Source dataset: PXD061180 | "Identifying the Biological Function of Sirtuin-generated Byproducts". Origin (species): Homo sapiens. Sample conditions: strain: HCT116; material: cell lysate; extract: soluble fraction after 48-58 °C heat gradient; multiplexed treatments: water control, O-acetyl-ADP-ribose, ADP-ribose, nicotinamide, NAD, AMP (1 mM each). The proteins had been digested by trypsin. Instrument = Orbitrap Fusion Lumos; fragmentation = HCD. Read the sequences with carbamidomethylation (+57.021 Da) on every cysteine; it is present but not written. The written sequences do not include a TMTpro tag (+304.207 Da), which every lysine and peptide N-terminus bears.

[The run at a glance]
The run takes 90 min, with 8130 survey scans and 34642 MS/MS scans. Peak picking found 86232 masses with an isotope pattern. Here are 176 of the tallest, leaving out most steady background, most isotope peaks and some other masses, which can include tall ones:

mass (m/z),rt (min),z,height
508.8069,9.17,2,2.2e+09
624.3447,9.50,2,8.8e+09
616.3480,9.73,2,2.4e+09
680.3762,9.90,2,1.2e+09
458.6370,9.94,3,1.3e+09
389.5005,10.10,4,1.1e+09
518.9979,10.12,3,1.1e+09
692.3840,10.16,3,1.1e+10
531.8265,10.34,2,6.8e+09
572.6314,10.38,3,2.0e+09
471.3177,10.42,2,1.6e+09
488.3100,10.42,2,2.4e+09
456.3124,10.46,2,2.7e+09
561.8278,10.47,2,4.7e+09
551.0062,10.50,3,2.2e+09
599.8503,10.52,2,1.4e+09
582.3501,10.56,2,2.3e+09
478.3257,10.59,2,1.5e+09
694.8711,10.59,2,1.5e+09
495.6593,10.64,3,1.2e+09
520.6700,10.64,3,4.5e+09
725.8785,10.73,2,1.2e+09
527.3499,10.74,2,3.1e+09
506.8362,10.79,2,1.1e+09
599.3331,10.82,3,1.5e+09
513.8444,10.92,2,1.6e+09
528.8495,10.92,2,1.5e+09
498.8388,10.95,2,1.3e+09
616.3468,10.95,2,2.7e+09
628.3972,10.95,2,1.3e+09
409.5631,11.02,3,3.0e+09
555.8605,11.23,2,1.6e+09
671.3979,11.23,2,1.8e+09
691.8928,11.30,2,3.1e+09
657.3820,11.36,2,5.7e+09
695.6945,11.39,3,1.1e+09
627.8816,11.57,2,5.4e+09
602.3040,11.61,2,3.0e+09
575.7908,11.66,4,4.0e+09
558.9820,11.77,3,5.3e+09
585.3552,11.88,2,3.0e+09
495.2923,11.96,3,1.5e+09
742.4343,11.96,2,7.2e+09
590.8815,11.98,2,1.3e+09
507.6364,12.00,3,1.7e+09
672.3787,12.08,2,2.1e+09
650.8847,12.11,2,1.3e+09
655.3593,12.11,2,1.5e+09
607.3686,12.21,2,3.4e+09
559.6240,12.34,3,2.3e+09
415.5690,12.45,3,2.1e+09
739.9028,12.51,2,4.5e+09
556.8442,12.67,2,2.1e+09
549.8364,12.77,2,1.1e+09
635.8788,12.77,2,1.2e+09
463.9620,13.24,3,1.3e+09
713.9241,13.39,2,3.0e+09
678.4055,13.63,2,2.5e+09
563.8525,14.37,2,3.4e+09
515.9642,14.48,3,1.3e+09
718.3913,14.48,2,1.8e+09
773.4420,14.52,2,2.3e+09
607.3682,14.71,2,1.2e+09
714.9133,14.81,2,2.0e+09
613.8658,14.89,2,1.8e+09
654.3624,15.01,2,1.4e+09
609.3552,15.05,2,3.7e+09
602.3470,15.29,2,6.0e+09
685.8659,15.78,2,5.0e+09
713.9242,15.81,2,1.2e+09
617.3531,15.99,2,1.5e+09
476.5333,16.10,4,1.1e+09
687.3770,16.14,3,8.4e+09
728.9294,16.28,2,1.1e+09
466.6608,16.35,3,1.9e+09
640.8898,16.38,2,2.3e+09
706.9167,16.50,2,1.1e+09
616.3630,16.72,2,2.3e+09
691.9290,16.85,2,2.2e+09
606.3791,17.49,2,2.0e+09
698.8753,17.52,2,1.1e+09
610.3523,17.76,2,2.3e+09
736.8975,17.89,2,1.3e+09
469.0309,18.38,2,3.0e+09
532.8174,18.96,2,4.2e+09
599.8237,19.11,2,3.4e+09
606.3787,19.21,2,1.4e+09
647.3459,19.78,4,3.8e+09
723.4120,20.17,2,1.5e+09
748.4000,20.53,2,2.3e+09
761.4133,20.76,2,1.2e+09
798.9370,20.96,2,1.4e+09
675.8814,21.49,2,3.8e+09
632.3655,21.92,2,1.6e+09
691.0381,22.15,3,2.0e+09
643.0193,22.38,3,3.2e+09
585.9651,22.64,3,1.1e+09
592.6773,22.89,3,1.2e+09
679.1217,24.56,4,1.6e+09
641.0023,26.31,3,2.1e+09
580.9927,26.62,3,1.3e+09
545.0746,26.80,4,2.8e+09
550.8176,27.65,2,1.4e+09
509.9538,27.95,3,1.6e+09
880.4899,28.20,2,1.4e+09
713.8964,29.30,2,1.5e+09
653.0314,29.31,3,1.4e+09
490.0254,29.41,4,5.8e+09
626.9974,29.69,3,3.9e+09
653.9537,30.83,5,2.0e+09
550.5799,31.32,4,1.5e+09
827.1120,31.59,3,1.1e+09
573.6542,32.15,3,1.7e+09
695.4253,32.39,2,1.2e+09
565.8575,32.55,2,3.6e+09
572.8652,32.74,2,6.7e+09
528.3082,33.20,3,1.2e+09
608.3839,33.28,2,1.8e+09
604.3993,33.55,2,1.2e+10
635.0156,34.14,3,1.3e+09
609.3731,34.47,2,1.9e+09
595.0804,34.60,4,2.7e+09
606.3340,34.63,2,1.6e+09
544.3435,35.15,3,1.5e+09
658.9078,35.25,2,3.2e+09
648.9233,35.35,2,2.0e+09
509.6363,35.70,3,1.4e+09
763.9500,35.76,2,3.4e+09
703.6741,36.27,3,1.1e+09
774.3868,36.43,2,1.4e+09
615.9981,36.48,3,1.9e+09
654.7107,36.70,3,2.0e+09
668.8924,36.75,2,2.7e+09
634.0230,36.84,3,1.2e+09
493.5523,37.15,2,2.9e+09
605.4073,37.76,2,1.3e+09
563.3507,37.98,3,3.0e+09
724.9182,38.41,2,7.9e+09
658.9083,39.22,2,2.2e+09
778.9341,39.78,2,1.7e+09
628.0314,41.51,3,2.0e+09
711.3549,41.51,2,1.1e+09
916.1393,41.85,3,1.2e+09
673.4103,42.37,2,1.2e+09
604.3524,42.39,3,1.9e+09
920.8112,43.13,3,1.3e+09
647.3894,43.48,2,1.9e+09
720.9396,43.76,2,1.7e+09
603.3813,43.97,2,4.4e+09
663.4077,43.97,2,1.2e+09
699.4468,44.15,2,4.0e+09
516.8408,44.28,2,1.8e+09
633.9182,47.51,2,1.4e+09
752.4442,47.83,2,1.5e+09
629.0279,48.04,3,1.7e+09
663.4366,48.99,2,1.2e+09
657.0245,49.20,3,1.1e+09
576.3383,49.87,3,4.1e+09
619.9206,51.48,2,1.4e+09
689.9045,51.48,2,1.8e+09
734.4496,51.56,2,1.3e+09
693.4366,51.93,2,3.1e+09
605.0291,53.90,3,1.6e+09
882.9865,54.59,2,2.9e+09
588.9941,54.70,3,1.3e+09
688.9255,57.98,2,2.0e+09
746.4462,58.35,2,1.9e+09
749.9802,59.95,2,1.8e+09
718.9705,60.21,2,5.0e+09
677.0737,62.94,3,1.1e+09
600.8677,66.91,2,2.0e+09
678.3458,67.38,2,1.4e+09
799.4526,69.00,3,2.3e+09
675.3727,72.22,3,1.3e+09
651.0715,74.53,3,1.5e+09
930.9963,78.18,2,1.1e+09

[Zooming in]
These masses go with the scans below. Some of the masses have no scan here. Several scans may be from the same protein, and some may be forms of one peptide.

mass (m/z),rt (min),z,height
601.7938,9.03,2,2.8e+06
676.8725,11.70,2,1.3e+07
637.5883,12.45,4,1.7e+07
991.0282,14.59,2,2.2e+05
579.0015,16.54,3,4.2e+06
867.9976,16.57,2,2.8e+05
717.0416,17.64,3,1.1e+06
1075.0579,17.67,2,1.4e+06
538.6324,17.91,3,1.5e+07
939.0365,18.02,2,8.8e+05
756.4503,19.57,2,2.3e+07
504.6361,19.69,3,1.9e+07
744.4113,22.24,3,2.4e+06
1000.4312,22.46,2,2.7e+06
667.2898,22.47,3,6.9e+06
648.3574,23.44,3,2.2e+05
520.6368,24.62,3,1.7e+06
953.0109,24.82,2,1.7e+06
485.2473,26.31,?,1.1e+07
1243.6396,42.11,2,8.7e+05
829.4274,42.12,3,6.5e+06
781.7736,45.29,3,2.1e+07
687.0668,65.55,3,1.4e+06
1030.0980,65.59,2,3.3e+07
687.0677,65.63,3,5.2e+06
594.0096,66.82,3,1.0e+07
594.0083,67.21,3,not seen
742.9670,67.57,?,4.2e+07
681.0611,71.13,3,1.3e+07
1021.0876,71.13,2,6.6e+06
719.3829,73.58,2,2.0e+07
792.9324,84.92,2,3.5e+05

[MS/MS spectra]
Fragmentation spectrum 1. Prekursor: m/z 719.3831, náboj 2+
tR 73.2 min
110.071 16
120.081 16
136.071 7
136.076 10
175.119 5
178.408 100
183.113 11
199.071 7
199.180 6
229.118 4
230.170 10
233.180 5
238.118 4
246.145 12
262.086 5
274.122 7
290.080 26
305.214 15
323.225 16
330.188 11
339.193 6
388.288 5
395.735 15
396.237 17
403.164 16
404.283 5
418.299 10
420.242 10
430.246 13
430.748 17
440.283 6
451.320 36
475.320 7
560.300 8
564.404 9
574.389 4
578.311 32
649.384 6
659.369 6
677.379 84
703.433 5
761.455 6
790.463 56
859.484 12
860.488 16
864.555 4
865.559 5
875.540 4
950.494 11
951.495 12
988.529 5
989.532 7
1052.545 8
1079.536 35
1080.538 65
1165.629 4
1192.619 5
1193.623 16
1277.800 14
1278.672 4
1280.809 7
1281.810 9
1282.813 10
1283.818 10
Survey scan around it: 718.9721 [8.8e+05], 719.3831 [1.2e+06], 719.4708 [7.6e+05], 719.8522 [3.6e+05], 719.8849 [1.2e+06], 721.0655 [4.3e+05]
Candidates:
  DGTVLCELIN (0.99)
Source protein: Transgelin-2 (TAGLN2, P37802)
Peaks accounted for: 229.118 y2-NH3 | 246.145 y2 | 305.214 tag ion | 403.164 int LCE | 420.242 b1 | 560.300 b3-H2O | 578.311 b3 | 649.384 a4 | 659.369 b4-H2O | 677.379 b4 | 790.463 b5 | 950.494 b6 | 951.495 b6 M+1 | 1079.536 b7 | 1192.619 b8

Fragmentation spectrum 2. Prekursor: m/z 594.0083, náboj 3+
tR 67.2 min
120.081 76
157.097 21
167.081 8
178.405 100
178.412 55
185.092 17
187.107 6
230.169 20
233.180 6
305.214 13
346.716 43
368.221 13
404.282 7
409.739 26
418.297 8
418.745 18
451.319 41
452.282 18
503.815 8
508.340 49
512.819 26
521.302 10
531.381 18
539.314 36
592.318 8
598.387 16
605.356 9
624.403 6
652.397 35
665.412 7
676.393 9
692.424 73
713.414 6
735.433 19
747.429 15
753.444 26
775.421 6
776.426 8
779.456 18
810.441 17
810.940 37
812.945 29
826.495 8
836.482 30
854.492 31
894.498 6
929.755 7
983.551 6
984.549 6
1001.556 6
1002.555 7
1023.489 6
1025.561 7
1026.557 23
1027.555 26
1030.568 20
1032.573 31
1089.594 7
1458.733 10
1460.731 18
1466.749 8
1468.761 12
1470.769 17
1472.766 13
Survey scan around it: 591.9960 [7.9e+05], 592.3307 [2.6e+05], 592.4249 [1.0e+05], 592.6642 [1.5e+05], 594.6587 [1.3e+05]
Candidates:
  FSLTTFSPSGK (0.99)
Source protein: Proteasome subunit alpha type-2 (PSMA2, P25787)
Peaks accounted for: 120.081 imm F | 157.097 int SP-CO | 167.081 int SP-H2O | 185.092 int SP | 305.214 tag ion | 346.716 y4(2+) | 451.319 y1 | 452.282 b1 | 508.340 y2 | 521.302 b2-H2O | 539.314 b2 | 624.403 a3 | 652.397 b3 | 692.424 y4 | 735.433 b4-H2O | 753.444 b4 | 779.456 y5 | 826.495 a5 | 836.482 b5-H2O | 854.492 b5 | 983.551 b6-H2O | 984.549 b6-H2O M+1 | 1001.556 b6 | 1002.555 b6 M+1

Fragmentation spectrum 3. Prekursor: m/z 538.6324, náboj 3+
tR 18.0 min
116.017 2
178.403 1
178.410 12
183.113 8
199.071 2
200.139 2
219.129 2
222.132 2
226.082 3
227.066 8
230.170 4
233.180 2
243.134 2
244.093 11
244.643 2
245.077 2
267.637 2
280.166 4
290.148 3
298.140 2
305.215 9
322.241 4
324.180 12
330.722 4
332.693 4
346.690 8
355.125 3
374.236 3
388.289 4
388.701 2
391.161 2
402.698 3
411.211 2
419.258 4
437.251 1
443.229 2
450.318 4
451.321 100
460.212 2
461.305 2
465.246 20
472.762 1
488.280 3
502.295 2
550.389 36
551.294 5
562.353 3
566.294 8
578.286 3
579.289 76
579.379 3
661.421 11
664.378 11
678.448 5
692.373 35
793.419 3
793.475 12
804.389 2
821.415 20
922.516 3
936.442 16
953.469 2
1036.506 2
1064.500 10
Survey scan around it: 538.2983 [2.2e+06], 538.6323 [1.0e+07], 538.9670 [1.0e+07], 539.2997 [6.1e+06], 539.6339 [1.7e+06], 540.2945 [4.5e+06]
Candidates:
  CNLEDQVK (0.99)
Source protein: Transport and Golgi organization protein 1 homolog (MIA3, Q5JRA6)
Peaks accounted for: 227.066 int ED-H2O | 243.134 int LE | 244.093 int DQ | 245.077 int ED | 305.215 tag ion | 437.251 a1 | 451.321 y1 | 465.246 b1 | 550.389 y2 | 551.294 a2 | 579.289 b2 | 661.421 y3-NH3 | 664.378 a3 | 678.448 y3 | 692.373 b3 | 793.419 a4 | 793.475 y4 | 804.389 b4-NH3 | 821.415 b4 | 922.516 y5 | 936.442 b5 | 1036.506 a6 | 1064.500 b6

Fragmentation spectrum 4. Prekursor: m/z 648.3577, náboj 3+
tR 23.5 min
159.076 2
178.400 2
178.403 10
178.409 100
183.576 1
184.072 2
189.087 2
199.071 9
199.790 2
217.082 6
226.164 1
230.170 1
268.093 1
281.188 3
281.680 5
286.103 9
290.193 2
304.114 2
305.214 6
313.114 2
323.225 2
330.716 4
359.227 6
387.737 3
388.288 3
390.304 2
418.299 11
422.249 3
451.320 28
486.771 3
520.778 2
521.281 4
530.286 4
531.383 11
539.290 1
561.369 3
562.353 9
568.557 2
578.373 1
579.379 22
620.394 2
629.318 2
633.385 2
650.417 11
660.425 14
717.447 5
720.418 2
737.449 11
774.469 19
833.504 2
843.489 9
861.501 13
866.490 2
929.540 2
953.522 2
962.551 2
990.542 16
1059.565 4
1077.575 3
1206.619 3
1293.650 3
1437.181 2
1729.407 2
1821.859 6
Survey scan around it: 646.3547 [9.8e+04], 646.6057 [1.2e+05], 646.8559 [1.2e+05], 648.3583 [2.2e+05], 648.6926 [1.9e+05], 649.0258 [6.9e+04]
Candidates:
  ILEGGSESESAQK (0.99)
Source protein: Transport and Golgi organization protein 1 homolog (MIA3, Q5JRA6)
Peaks accounted for: 159.076 int SA | 189.087 int SE-CO | 199.071 int SE-H2O | 217.082 int SE | 226.164 y1(2+) | 281.680 y2-NH3(2+) | 286.103 int SES-H2O | 290.193 y2(2+) | 304.114 int SES | 305.214 tag ion | 390.304 a1 | 418.299 b1 | 451.320 y1 | 531.383 b2 | 561.369 y2-H2O | 562.353 y2-NH3 | 579.379 y2 | 633.385 y3-NH3 | 650.417 y3 | 660.425 b3 | 717.447 b4 | 720.418 y4-NH3 | 737.449 y4 | 774.469 b5 | 833.504 a6 | 843.489 b6-H2O | 861.501 b6 | 866.490 y5 | 953.522 y6 | 962.551 a7 | 990.542 b7 | 1059.565 b8-H2O | 1077.575 b8 | 1206.619 b9 | 1293.650 b10

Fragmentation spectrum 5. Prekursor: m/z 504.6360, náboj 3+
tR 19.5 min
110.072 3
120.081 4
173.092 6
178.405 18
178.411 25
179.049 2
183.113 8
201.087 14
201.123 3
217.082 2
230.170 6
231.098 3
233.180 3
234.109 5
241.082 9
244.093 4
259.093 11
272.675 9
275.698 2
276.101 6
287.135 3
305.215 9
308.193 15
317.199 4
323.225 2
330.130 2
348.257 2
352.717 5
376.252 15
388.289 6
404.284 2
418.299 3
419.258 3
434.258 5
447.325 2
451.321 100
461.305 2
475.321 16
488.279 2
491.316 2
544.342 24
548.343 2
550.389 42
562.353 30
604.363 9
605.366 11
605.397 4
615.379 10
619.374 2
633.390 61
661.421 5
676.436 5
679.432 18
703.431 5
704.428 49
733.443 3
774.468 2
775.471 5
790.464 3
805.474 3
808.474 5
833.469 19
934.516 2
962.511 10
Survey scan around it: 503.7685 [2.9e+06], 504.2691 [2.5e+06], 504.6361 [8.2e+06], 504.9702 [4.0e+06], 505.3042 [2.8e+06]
Candidates:
  AVSAAEEVK (0.99)
Source protein: Transport and Golgi organization protein 1 homolog (MIA3, Q5JRA6)
Peaks accounted for: 173.092 int AE-CO | 201.087 int AE | 231.098 int EE-CO | 241.082 int EE-H2O | 259.093 int EE | 275.698 y2(2+) | 305.215 tag ion | 330.130 int AEE | 348.257 a1 | 376.252 b1 | 447.325 a2 | 451.321 y1 | 475.321 b2 | 544.342 b3-H2O | 550.389 y2 | 562.353 b3 | 605.397 a4 | 615.379 b4-H2O | 633.390 b4 | 661.421 y3-H2O | 676.436 a5 | 679.432 y3 | 704.428 b5 | 790.464 y4-H2O | 805.474 a6 | 808.474 y4 | 833.469 b6 | 934.516 a7 | 962.511 b7

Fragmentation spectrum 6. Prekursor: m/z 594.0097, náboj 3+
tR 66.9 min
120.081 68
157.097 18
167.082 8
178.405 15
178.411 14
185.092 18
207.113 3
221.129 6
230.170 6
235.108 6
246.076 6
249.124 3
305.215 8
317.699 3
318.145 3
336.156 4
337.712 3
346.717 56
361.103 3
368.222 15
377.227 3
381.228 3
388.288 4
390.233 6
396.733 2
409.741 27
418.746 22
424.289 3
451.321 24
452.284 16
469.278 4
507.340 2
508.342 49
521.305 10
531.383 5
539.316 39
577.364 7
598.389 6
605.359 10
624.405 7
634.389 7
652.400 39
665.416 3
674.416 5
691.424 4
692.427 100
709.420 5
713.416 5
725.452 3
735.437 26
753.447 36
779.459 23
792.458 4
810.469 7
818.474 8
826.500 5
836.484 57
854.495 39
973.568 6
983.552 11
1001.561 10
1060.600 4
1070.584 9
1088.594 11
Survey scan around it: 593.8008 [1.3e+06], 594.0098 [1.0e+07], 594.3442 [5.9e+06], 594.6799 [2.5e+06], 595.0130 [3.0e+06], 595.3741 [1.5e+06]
Same precursor as scan 2 and at about the same time. Recurring here: that scan's b4, b5, b6, y1, y2, y4, y4(2+) and y5.
Candidates:
  FSLTTFSPSGK (0.99)
Source protein: Proteasome subunit alpha type-2 (PSMA2, P25787)
Peaks accounted for: 120.081 imm F | 157.097 int SP-CO | 167.082 int SP-H2O | 185.092 int SP | 207.113 int FS-CO | 221.129 int TF-CO | 235.108 int FS | 249.124 int TF | 305.215 tag ion | 318.145 int TFS-H2O | 336.156 int TFS | 337.712 y4-H2O(2+) | 346.717 y4(2+) | 381.228 y5-H2O(2+) | 390.233 y5(2+) | 424.289 a1 | 451.321 y1 | 452.284 b1 | 508.342 y2 | 521.305 b2-H2O | 539.316 b2 | 577.364 y3-H2O | 624.405 a3 | 634.389 b3-H2O | 652.400 b3 | 674.416 y4-H2O | 692.427 y4 | 725.452 a4 | 735.437 b4-H2O | 753.447 b4 | 779.459 y5 | 826.500 a5 | 836.484 b5-H2O | 854.495 b5 | 973.568 a6 | 983.552 b6-H2O | 1001.561 b6 | 1060.600 a7 | 1070.584 b7-H2O | 1088.594 b7

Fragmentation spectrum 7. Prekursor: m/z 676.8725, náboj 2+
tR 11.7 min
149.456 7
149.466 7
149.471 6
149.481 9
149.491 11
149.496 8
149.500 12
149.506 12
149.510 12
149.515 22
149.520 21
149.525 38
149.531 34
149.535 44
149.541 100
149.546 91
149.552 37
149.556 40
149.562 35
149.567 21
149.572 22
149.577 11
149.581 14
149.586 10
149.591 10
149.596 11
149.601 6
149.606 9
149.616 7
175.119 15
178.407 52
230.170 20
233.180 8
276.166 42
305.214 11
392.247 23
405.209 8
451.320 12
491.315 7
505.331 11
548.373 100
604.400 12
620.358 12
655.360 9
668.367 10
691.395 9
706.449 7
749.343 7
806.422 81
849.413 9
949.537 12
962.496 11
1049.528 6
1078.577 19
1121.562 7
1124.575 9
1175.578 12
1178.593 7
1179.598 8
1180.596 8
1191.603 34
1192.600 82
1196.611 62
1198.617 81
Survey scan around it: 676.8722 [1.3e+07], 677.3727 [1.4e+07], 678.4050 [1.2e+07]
Candidates:
  SIVTGGEETR (0.75)
Source protein: Transport and Golgi organization protein 1 homolog (MIA3, Q5JRA6), if the peptide is right
Peaks accounted for: 175.119 y1 | 276.166 y2 | 305.214 tag ion | 392.247 b1 | 405.209 y3 | 505.331 b2 | 604.400 b3 | 749.343 y7

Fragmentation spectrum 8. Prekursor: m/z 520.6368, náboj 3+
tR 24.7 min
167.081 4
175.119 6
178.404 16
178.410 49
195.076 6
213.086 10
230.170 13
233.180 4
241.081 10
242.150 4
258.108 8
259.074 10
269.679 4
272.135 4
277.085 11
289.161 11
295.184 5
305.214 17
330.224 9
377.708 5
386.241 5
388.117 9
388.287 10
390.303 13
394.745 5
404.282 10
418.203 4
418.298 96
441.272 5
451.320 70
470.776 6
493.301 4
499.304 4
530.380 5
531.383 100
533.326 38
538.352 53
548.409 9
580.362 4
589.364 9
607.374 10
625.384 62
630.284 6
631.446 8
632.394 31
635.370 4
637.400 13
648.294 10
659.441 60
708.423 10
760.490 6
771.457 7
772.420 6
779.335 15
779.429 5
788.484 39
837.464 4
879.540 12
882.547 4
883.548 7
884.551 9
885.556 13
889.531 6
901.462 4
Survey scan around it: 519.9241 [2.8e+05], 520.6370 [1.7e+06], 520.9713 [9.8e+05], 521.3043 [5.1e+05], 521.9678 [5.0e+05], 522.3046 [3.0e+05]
Candidates:
  LLQEM(+15.99)SSK (0.99)
Source protein: Transport and Golgi organization protein 1 homolog (MIA3, Q5JRA6)
Peaks accounted for: 242.150 int LQ | 258.108 int QE | 259.074 int EM(+15.99)-H2O | 269.679 y2(2+) | 277.085 int EM(+15.99) | 305.214 tag ion | 377.708 y4-H2O(2+) | 390.303 a1 | 418.298 b1 | 451.320 y1 | 499.304 parent-CH4SO(3+) | 531.383 b2 | 538.352 y2 | 607.374 y3-H2O | 625.384 y3 | 631.446 a3 | 659.441 b3 | 708.423 y4-CH4SO | 760.490 a4 | 771.457 b4-NH3 | 772.420 y4 | 788.484 b4 | 837.464 y5-CH4SO | 901.462 y5

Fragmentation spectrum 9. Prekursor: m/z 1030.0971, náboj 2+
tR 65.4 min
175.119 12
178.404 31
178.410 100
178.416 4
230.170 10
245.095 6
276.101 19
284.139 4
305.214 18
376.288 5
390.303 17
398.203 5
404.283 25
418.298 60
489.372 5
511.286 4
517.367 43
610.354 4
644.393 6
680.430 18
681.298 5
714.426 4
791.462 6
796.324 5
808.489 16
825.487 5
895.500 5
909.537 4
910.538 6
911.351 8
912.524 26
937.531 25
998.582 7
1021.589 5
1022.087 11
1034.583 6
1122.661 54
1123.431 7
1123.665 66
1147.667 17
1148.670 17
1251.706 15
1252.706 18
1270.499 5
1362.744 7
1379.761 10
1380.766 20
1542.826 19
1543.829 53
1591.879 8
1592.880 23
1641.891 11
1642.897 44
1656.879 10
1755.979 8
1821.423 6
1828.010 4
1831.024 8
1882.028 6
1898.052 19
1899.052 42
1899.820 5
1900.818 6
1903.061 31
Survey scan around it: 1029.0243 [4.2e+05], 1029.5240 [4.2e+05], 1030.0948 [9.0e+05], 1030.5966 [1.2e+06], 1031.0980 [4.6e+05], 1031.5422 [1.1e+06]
Candidates:
  LVYQEPIPTAQLVQR (0.99)
Source protein: Proteasome subunit alpha type-2 (PSMA2, P25787)
Peaks accounted for: 175.119 y1 | 305.214 tag ion | 390.303 a1 | 398.203 int PTAQ | 418.298 b1 | 489.372 a2 | 511.286 int PTAQL | 517.367 b2 | 610.354 int PTAQLV | 680.430 b3 | 714.426 y6 | 791.462 b4-NH3 | 808.489 b4 | 895.500 y8-NH3 | 909.537 a5 | 912.524 y8 | 937.531 b5 | 1021.589 parent-NH3(2+) | 1034.583 b6 | 1122.661 y10 | 1123.665 y10 M+1 | 1147.667 b7 | 1148.670 b7 M+1 | 1251.706 y11 | 1252.706 y11 M+1 | 1362.744 y12-NH3 | 1379.761 y12 | 1542.826 y13 | 1641.891 y14

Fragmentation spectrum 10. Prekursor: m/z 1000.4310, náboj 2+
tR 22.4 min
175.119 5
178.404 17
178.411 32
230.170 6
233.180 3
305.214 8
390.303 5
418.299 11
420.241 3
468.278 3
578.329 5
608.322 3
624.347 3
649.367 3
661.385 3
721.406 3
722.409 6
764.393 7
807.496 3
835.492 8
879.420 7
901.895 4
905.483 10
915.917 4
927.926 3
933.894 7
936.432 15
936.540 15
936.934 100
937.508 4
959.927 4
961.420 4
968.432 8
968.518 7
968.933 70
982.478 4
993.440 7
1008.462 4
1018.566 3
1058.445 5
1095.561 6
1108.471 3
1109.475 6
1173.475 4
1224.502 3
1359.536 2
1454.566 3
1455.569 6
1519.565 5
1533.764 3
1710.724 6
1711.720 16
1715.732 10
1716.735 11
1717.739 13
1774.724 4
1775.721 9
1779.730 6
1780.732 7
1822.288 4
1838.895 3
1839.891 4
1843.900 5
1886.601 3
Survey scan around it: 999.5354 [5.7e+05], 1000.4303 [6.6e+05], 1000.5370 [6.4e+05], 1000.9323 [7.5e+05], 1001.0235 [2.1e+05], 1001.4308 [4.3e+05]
Candidates:
  LCADDECSM(+15.99)LM(+15.99)YR (0.90)
Source protein: Transport and Golgi organization protein 1 homolog (MIA3, Q5JRA6)
Peaks accounted for: 175.119 y1 | 305.214 tag ion | 390.303 a1 | 418.299 b1 | 578.329 b2 | 649.367 b3 | 764.393 b4 | 879.420 b5 | 968.432 parent-CH4SO(2+) | 1008.462 b6

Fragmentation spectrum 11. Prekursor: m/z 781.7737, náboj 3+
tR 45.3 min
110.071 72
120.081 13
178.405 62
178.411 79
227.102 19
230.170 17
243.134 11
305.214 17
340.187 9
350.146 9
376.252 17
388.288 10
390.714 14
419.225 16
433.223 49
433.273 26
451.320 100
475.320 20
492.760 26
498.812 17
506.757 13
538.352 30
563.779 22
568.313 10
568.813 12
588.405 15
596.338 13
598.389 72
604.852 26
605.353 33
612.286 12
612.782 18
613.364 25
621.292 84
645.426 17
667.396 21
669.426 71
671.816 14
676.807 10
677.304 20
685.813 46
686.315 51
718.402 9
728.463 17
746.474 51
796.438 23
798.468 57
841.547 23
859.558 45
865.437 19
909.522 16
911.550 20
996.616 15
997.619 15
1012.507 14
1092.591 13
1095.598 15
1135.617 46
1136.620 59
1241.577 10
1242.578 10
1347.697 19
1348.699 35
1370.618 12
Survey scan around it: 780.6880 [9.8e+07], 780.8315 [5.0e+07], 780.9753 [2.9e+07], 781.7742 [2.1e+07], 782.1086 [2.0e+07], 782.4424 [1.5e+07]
Candidates:
  AVLGTIHPDPEIEESK (0.99)
Source protein: Transport and Golgi organization protein 1 homolog (MIA3, Q5JRA6)
Peaks accounted for: 110.071 imm H | 305.214 tag ion | 340.187 int PEI | 350.146 int HPD | 376.252 b1 | 451.320 y1 | 475.320 b2 | 498.812 b7(2+) | 538.352 y2 | 568.313 y7(2+) | 568.813 y7(2+) M+1 | 588.405 b3 | 604.852 b9(2+) | 605.353 b9(2+) M+1 | 645.426 b4 | 667.396 y3 | 728.463 b5-H2O | 746.474 b5 | 796.438 y4 | 841.547 b6-H2O | 859.558 b6 | 909.522 y5 | 996.616 b7 | 997.619 b7 M+1 | 1135.617 y7 | 1136.620 y7 M+1 | 1347.697 y9

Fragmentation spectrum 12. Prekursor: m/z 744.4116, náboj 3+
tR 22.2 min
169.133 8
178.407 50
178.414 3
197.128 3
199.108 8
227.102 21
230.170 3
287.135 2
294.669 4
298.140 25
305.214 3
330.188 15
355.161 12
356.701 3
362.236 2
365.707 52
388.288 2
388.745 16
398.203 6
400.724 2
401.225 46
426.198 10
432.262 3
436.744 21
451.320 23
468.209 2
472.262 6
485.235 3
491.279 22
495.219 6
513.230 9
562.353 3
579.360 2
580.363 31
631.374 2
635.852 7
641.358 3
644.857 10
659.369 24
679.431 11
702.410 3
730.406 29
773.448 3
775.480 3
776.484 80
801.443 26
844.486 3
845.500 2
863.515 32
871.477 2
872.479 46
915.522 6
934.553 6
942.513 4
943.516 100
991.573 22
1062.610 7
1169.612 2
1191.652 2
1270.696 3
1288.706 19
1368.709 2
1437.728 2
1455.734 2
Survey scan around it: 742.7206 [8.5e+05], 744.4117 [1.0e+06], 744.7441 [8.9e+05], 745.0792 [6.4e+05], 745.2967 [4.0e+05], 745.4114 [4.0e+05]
Candidates:
  GEPAAAAAPEAGASPVEK (0.99)
Source protein: Myristoylated alanine-rich C-kinase substrate (MARCKS, P29966)
Peaks accounted for: 169.133 int PV-CO | 197.128 int PV | 199.108 int EP-CO | 227.102 int EP | 287.135 int AGAS | 298.140 int EPA | 305.214 tag ion | 355.161 int PEAG | 362.236 b1 | 388.745 y4(2+) | 426.198 int PEAGA | 432.262 y5(2+) | 451.320 y1 | 491.279 b2 | 513.230 int PEAGAS | 562.353 y2-H2O | 580.363 y2 | 631.374 a4 | 635.852 y10-H2O(2+) | 641.358 b4-H2O | 644.857 y10(2+) | 659.369 b4 | 679.431 y3 | 702.410 a5 | 730.406 b5 | 773.448 a6 | 776.484 y4 | 801.443 b6 | 844.486 a7 | 845.500 y5-H2O | 863.515 y5 | 872.479 b7 | 915.522 a8 | 934.553 y6 | 943.516 b8 | 991.573 y7 | 1062.610 y8 | 1169.612 b10 | 1191.652 y9 | 1270.696 y10-H2O | 1288.706 y10 | 1368.709 b13 | 1437.728 b14-H2O | 1455.734 b14

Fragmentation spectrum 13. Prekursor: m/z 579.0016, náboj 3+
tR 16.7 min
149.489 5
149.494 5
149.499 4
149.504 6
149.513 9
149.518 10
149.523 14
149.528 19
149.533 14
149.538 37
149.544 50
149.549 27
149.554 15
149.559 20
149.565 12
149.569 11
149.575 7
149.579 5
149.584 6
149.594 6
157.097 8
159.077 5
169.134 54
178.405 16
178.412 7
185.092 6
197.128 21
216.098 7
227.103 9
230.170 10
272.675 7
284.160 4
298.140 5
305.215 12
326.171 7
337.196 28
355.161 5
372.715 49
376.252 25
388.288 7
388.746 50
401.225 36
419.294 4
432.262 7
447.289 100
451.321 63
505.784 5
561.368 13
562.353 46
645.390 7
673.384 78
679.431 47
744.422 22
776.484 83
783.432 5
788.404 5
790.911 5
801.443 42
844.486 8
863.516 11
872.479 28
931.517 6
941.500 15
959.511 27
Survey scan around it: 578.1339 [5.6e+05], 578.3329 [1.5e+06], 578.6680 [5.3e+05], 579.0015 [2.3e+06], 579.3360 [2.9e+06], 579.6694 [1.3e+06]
Compared with scan 12, this peptide measures about 496.23 Da lighter. Shared peaks include that scan's y1, y3, y4, y4(2+), y5 and y5(2+). Moved by the same mass: that scan's b7 to 376.252 (b1 here), b8 to 447.289 (b2 here), b10 to 673.384 (b4 here), b13 to 872.479 (b7 here), b14 to 959.511 (b8 here).
Candidates:
  AAPEAGASPVEK (0.99)
Source protein: Myristoylated alanine-rich C-kinase substrate (MARCKS, P29966)
Peaks accounted for: 157.097 int SP-CO | 159.077 int AS | 169.134 int PV-CO | 185.092 int SP | 197.128 int PV | 216.098 int GAS | 227.103 int PE | 284.160 int SPV | 298.140 int APE | 305.215 tag ion | 326.171 int PVE | 355.161 int PEAG | 376.252 b1 | 388.746 y4(2+) | 419.294 a2 | 432.262 y5(2+) | 447.289 b2 | 451.321 y1 | 562.353 y2-H2O | 645.390 a4 | 673.384 b4 | 679.431 y3 | 744.422 b5 | 776.484 y4 | 783.432 b6-H2O | 801.443 b6 | 844.486 a7 | 863.516 y5 | 872.479 b7 | 931.517 a8 | 941.500 b8-H2O | 959.511 b8

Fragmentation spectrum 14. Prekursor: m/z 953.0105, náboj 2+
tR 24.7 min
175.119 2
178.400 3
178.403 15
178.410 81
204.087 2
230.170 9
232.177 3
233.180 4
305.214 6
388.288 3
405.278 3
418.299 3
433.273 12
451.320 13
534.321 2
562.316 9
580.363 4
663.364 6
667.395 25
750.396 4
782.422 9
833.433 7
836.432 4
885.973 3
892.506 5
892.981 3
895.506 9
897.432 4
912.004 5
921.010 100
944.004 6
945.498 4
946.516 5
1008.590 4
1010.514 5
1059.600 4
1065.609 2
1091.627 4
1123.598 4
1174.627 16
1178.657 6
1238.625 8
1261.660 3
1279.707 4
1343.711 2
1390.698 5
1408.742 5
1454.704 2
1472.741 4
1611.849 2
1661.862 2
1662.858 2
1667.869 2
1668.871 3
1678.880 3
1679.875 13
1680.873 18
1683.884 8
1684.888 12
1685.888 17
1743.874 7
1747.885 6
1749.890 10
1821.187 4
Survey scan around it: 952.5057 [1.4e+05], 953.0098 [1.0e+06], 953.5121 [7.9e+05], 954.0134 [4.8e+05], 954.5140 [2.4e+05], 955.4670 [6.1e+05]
Candidates:
  QETSM(+15.99)ILDSEK (0.99)
Source protein: Transport and Golgi organization protein 1 homolog (MIA3, Q5JRA6)
Peaks accounted for: 305.214 tag ion | 405.278 a1 | 433.273 b1 | 451.320 y1 | 534.321 a2 | 562.316 b2 | 580.363 y2 | 663.364 b3 | 667.395 y3 | 750.396 b4 | 782.422 y4 | 833.433 b5-CH4SO | 895.506 y5 | 897.432 b5 | 921.010 parent-CH4SO(2+) | 944.004 parent-H2O(2+) | 946.516 b6-CH4SO | 1008.590 y6 | 1010.514 b6 | 1059.600 b7-CH4SO | 1091.627 y7-CH4SO | 1123.598 b7 | 1174.627 b8-CH4SO | 1178.657 y8-CH4SO | 1238.625 b8 | 1261.660 b9-CH4SO | 1279.707 y9-CH4SO | 1343.711 y9 | 1390.698 b10-CH4SO | 1408.742 y10-CH4SO | 1454.704 b10 | 1472.741 y10

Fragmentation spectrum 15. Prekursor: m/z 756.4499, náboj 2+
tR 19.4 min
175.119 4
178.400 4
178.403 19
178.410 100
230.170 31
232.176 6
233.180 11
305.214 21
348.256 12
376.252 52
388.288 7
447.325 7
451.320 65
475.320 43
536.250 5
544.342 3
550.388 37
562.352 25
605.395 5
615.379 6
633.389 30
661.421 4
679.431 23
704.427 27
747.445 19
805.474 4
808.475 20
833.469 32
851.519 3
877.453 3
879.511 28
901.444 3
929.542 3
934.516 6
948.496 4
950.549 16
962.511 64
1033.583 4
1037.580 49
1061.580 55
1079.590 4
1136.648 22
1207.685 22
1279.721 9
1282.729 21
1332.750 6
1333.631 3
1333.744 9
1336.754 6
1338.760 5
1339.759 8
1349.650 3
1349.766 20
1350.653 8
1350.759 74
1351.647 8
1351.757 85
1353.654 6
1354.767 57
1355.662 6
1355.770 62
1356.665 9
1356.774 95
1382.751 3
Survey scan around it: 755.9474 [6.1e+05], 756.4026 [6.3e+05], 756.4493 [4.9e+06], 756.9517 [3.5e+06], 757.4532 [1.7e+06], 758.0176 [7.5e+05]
Same neutral mass as scan 5, in a different charge state and at about the same time. Shared peaks include that scan's b4, b5, b6, b7, y1, y2, y3 and y4.
Candidates:
  AVSAAEEVK (0.99)
Source protein: Transport and Golgi organization protein 1 homolog (MIA3, Q5JRA6)
Peaks accounted for: 305.214 tag ion | 348.256 a1 | 376.252 b1 | 447.325 a2 | 451.320 y1 | 475.320 b2 | 544.342 b3-H2O | 550.388 y2 | 562.352 b3 | 605.395 a4 | 615.379 b4-H2O | 633.389 b4 | 661.421 y3-H2O | 679.431 y3 | 704.427 b5 | 747.445 parent-H2O(2+) | 805.474 a6 | 808.475 y4 | 833.469 b6 | 879.511 y5 | 934.516 a7 | 950.549 y6 | 962.511 b7 | 1033.583 a8 | 1037.580 y7 | 1061.580 b8 | 1136.648 y8

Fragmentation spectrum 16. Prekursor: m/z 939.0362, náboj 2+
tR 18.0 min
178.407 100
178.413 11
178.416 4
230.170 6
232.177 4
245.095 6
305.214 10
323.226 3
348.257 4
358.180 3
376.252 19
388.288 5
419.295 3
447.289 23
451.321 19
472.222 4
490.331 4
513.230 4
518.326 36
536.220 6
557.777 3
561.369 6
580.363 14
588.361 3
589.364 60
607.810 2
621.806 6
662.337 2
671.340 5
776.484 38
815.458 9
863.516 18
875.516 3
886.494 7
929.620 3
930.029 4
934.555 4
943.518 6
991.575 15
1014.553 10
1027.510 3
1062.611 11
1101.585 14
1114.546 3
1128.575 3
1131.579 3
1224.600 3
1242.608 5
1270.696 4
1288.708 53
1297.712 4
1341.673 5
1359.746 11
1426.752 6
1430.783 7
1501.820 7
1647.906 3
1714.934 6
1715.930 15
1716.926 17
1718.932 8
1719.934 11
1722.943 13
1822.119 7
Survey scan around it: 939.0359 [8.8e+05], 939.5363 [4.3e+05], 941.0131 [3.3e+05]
Compared with scan 13, this peptide measures about 142.07 Da heavier. Recurring here: scan 13's b1, b2, y1, y4 and y5. Shifted by that mass: scan 13's b4 to 815.458 (b6 here), b5 to 886.494 (b7 here), b6 to 943.518 (b8 here), b7 to 1014.553 (b9 here), b8 to 1101.585 (b10 here).
Candidates:
  AAAAPEAGASPVEK (0.99)
Source protein: Myristoylated alanine-rich C-kinase substrate (MARCKS, P29966)
Peaks accounted for: 305.214 tag ion | 348.257 a1 | 376.252 b1 | 419.295 a2 | 447.289 b2 | 451.321 y1 | 490.331 a3 | 513.230 int PEAGAS | 518.326 b3 | 561.369 a4 | 580.363 y2 | 589.364 b4 | 776.484 y4 | 815.458 b6 | 863.516 y5 | 886.494 b7 | 930.029 parent-H2O(2+) | 934.555 y6 | 943.518 b8 | 991.575 y7 | 1014.553 b9 | 1062.611 y8 | 1101.585 b10 | 1270.696 y10-H2O | 1288.708 y10 | 1297.712 b12 | 1359.746 y11 | 1426.752 b13 | 1430.783 y12 | 1501.820 y13

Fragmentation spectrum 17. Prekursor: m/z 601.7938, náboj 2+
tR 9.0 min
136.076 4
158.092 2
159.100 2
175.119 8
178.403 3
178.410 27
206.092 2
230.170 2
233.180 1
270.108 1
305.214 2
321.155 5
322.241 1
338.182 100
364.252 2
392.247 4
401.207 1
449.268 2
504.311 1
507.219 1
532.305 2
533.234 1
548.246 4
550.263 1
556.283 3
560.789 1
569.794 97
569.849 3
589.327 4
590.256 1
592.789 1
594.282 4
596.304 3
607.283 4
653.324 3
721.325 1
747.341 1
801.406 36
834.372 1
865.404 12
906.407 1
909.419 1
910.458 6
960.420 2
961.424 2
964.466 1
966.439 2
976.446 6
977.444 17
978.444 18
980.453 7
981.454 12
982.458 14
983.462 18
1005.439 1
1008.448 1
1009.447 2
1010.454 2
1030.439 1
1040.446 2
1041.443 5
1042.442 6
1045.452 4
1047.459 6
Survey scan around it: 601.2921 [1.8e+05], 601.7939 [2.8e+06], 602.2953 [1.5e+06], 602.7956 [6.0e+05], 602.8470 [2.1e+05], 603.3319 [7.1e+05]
Candidates:
  SGM(+15.99)GPDYR (0.99)
Source protein: Proteasome subunit alpha type-2 (PSMA2, P25787)
Peaks accounted for: 136.076 imm Y | 158.092 y1-NH3 | 175.119 y1 | 270.108 int GPD | 305.214 tag ion | 321.155 y2-NH3 | 338.182 y2 | 364.252 a1 | 392.247 b1 | 449.268 b2 | 532.305 b3-CH4SO | 533.234 y4-NH3 | 550.263 y4 | 569.794 parent-CH4SO(2+) | 589.327 b4-CH4SO | 590.256 y5-NH3 | 592.789 parent-H2O(2+) | 596.304 b3 | 607.283 y5 | 653.324 b4 | 747.341 y7-CH4SO | 801.406 b6-CH4SO | 865.404 b6 | 964.466 b7-CH4SO | 1010.454 b7-H2O

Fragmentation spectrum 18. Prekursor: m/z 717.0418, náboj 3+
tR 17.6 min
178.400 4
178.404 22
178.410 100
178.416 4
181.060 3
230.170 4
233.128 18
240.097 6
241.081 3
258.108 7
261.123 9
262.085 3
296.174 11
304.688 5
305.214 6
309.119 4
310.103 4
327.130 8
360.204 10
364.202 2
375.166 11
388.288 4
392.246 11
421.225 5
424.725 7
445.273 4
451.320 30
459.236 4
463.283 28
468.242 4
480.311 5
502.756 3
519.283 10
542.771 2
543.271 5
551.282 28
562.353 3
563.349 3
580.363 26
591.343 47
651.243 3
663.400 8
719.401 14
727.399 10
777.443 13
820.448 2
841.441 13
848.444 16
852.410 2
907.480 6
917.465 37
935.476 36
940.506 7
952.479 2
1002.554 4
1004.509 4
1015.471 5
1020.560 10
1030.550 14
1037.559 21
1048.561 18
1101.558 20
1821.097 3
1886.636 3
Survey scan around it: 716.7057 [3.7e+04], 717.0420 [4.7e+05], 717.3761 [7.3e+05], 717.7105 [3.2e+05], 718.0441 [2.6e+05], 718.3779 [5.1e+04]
Candidates:
  SAQQESLPYNM(+15.99)EK (0.99)
Source protein: Transport and Golgi organization protein 1 homolog (MIA3, Q5JRA6)
Peaks accounted for: 233.128 int PY-CO | 240.097 int QE-H2O | 258.108 int QE | 261.123 int PY | 262.085 int NM(+15.99) | 305.214 tag ion | 364.202 y3(2+) | 375.166 int PYN | 392.246 b1 | 421.225 y4(2+) | 445.273 b2-H2O | 451.320 y1 | 463.283 b2 | 502.756 y5(2+) | 519.283 y6-CH4SO(2+) | 542.771 y6-NH3(2+) | 551.282 y6(2+) | 562.353 y2-H2O | 563.349 a3 | 580.363 y2 | 591.343 b3 | 651.243 int PYNM(+15.99)E | 663.400 y3-CH4SO | 719.401 b4 | 727.399 y3 | 777.443 y4-CH4SO | 820.448 a5 | 841.441 y4 | 848.444 b5 | 907.480 a6 | 917.465 b6-H2O | 935.476 b6 | 940.506 y5-CH4SO | 1004.509 y5 | 1020.560 a7 | 1030.550 b7-H2O | 1037.559 y6-CH4SO | 1048.561 b7 | 1101.558 y6

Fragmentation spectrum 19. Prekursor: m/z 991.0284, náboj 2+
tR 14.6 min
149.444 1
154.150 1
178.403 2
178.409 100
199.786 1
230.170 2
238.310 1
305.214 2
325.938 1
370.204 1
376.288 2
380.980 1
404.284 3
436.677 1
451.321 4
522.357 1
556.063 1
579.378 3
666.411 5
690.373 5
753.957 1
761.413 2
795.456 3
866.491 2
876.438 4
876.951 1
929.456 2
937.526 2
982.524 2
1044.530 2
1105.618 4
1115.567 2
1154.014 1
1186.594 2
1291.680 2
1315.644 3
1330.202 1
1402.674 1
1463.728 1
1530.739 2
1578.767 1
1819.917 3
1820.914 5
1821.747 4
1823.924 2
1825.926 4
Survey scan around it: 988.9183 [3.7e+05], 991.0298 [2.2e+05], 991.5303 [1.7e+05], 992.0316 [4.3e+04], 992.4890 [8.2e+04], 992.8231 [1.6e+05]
Candidates:
  VNGDAS(+27.99)PAAAESGAK (0.90)
Source protein: Myristoylated alanine-rich C-kinase substrate (MARCKS, P29966)
Peaks accounted for: 305.214 tag ion | 376.288 a1 | 404.284 b1 | 451.321 y1 | 522.357 y2 | 579.378 y3 | 666.411 y4 | 690.373 b4 | 761.413 b5 | 795.456 y5 | 866.491 y6 | 876.438 b6 | 937.526 y7 | 982.524 parent-NH3(2+) | 1044.530 b8 | 1105.618 y9 | 1115.567 b9 | 1186.594 b10 | 1291.680 y11 | 1315.644 b11 | 1402.674 b12 | 1463.728 y13 | 1530.739 b14

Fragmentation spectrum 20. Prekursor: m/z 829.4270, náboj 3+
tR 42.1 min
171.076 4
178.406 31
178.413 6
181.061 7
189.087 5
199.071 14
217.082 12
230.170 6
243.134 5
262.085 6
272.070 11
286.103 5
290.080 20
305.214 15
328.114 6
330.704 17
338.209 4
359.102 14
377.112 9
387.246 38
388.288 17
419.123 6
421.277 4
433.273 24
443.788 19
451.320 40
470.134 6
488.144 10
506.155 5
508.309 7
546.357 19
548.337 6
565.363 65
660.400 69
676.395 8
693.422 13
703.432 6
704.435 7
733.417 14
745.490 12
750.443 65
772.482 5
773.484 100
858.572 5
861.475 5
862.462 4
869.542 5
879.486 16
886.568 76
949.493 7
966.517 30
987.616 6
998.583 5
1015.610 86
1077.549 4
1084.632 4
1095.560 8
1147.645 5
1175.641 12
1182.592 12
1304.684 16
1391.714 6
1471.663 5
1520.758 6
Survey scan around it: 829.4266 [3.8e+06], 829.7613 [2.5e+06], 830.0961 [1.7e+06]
Candidates:
  QLNLLECESESEGQNK (0.99)
Source protein: Transport and Golgi organization protein 1 homolog (MIA3, Q5JRA6)
Peaks accounted for: 189.087 int ES-CO | 199.071 int ES-H2O | 217.082 int ES | 243.134 int LE | 262.085 int EC-CO | 272.070 int EC-H2O | 290.080 int EC | 305.214 tag ion | 359.102 int CES-H2O | 377.112 int CES | 419.123 int ECE | 433.273 b1 | 451.320 y1 | 506.155 int ECES | 546.357 b2 | 548.337 y2-NH3 | 565.363 y2 | 660.400 b3 | 676.395 y3-NH3 | 693.422 y3 | 733.417 y4-NH3 | 745.490 a4 | 750.443 y4 | 773.484 b4 | 858.572 a5 | 861.475 y5-H2O | 862.462 y5-NH3 | 869.542 b5-NH3 | 879.486 y5 | 886.568 b5 | 949.493 y6-NH3 | 966.517 y6 | 987.616 a6 | 998.583 b6-NH3 | 1015.610 b6 | 1077.549 y7-H2O | 1095.560 y7 | 1147.645 a7 | 1175.641 b7 | 1182.592 y8 | 1304.684 b8 | 1391.714 b9 | 1471.663 y10 | 1520.758 b10

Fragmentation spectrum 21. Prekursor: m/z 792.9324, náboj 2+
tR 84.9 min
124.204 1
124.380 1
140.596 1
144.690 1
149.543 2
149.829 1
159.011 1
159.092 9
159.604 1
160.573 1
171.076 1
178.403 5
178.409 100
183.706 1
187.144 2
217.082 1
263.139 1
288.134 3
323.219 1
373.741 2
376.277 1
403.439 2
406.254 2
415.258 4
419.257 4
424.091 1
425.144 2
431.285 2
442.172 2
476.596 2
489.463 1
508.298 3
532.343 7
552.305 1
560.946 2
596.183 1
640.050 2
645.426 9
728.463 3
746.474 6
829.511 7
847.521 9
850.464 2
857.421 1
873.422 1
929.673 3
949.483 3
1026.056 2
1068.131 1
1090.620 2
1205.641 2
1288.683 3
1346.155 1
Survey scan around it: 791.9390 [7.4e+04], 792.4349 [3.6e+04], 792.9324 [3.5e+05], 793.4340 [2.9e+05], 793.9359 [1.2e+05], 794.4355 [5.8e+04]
Candidates:
  NILTTWGDTIF (0.99)
Source protein: Transport and Golgi organization protein 1 homolog (MIA3, Q5JRA6)
Peaks accounted for: 159.092 imm W | 419.257 b1 | 532.343 b2 | 645.426 b3 | 728.463 b4-H2O | 746.474 b4 | 829.511 b5-H2O | 847.521 b5 | 1090.620 b7 | 1205.641 b8 | 1288.683 b9-H2O

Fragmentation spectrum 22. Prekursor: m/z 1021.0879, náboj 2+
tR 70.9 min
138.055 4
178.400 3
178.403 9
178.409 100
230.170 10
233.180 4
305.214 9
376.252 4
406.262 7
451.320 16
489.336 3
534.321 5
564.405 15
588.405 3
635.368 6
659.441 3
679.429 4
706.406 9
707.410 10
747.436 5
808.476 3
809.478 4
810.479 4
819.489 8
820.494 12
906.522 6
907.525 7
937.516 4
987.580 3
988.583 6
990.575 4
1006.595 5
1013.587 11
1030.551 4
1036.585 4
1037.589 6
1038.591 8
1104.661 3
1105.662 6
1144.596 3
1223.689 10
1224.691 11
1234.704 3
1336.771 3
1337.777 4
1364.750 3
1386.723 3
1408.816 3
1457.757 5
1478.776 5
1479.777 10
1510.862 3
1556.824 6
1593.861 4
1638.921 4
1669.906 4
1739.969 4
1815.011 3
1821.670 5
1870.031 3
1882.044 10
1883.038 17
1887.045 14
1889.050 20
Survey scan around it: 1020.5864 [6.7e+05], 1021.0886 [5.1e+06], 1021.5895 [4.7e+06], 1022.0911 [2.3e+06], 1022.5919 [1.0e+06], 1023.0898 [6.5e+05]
Candidates:
  TQTAISVVEEDLK (0.99)
Source protein: Transport and Golgi organization protein 1 homolog (MIA3, Q5JRA6)
Peaks accounted for: 305.214 tag ion | 406.262 b1 | 451.320 y1 | 534.321 b2 | 564.405 y2 | 635.368 b3 | 679.429 y3 | 706.406 b4 | 808.476 y4 | 819.489 b5 | 906.522 b6 | 907.525 b6 M+1 | 937.516 y5 | 987.580 b7-H2O | 1036.585 y6 | 1104.661 b8

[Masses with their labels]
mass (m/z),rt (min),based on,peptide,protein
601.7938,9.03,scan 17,SGM(+15.99)GPDYR,PSMA2
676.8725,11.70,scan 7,SIVTGGEETR (uncertain),"MIA3, if the peptide is right"
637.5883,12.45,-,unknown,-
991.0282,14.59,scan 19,VNGDAS(+27.99)PAAAESGAK,MARCKS
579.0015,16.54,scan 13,AAPEAGASPVEK,MARCKS
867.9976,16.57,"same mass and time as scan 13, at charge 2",AAPEAGASPVEK,MARCKS
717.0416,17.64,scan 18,SAQQESLPYNM(+15.99)EK,MIA3
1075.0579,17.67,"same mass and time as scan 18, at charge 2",SAQQESLPYNM(+15.99)EK,MIA3
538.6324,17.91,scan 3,CNLEDQVK,MIA3
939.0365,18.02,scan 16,AAAAPEAGASPVEK,MARCKS
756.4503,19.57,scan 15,AVSAAEEVK,MIA3
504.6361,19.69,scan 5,AVSAAEEVK,MIA3
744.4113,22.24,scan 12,GEPAAAAAPEAGASPVEK,MARCKS
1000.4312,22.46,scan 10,LCADDECSM(+15.99)LM(+15.99)YR,MIA3
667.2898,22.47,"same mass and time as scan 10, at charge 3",LCADDECSM(+15.99)LM(+15.99)YR,MIA3
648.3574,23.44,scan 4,ILEGGSESESAQK,MIA3
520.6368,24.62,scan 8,LLQEM(+15.99)SSK,MIA3
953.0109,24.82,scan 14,QETSM(+15.99)ILDSEK,MIA3
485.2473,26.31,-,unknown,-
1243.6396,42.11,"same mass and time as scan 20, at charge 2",QLNLLECESESEGQNK,MIA3
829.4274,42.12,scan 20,QLNLLECESESEGQNK,MIA3
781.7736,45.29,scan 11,AVLGTIHPDPEIEESK,MIA3
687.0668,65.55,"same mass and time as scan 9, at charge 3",LVYQEPIPTAQLVQR,PSMA2
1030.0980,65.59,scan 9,LVYQEPIPTAQLVQR,PSMA2
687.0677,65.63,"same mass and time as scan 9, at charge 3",LVYQEPIPTAQLVQR,PSMA2
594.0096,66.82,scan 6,FSLTTFSPSGK,PSMA2
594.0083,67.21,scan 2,FSLTTFSPSGK,PSMA2
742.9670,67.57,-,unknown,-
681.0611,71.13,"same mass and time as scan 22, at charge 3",TQTAISVVEEDLK,MIA3
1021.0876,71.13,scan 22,TQTAISVVEEDLK,MIA3
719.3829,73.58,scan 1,DGTVLCELIN,TAGLN2
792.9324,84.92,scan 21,NILTTWGDTIF,MIA3

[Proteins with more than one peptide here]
- Scans 2, 6, 9 and 17: 3 peptides of Proteasome subunit alpha type-2 (PSMA2, P25787). These scans cover residues 8-18, 77-84 and 99-113 of its 234 residues.
- Scans 3, 4, 5, 8, 10, 11, 14, 15, 18, 20, 21 and 22: 11 peptides of Transport and Golgi organization protein 1 homolog (MIA3, Q5JRA6). These scans cover residues 37-49, 378-388, 549-561, 764-790, 951-958, 961-973, 1411-1426, 1460-1472, 1486-1493 and 1559-1567 of its 1907 residues. Scan 7 may belong here too.
- Scans 12, 13, 16 and 19: 4 peptides of Myristoylated alanine-rich C-kinase substrate (MARCKS, P29966). These scans cover residues 41-55 and 88-105 of its 332 residues.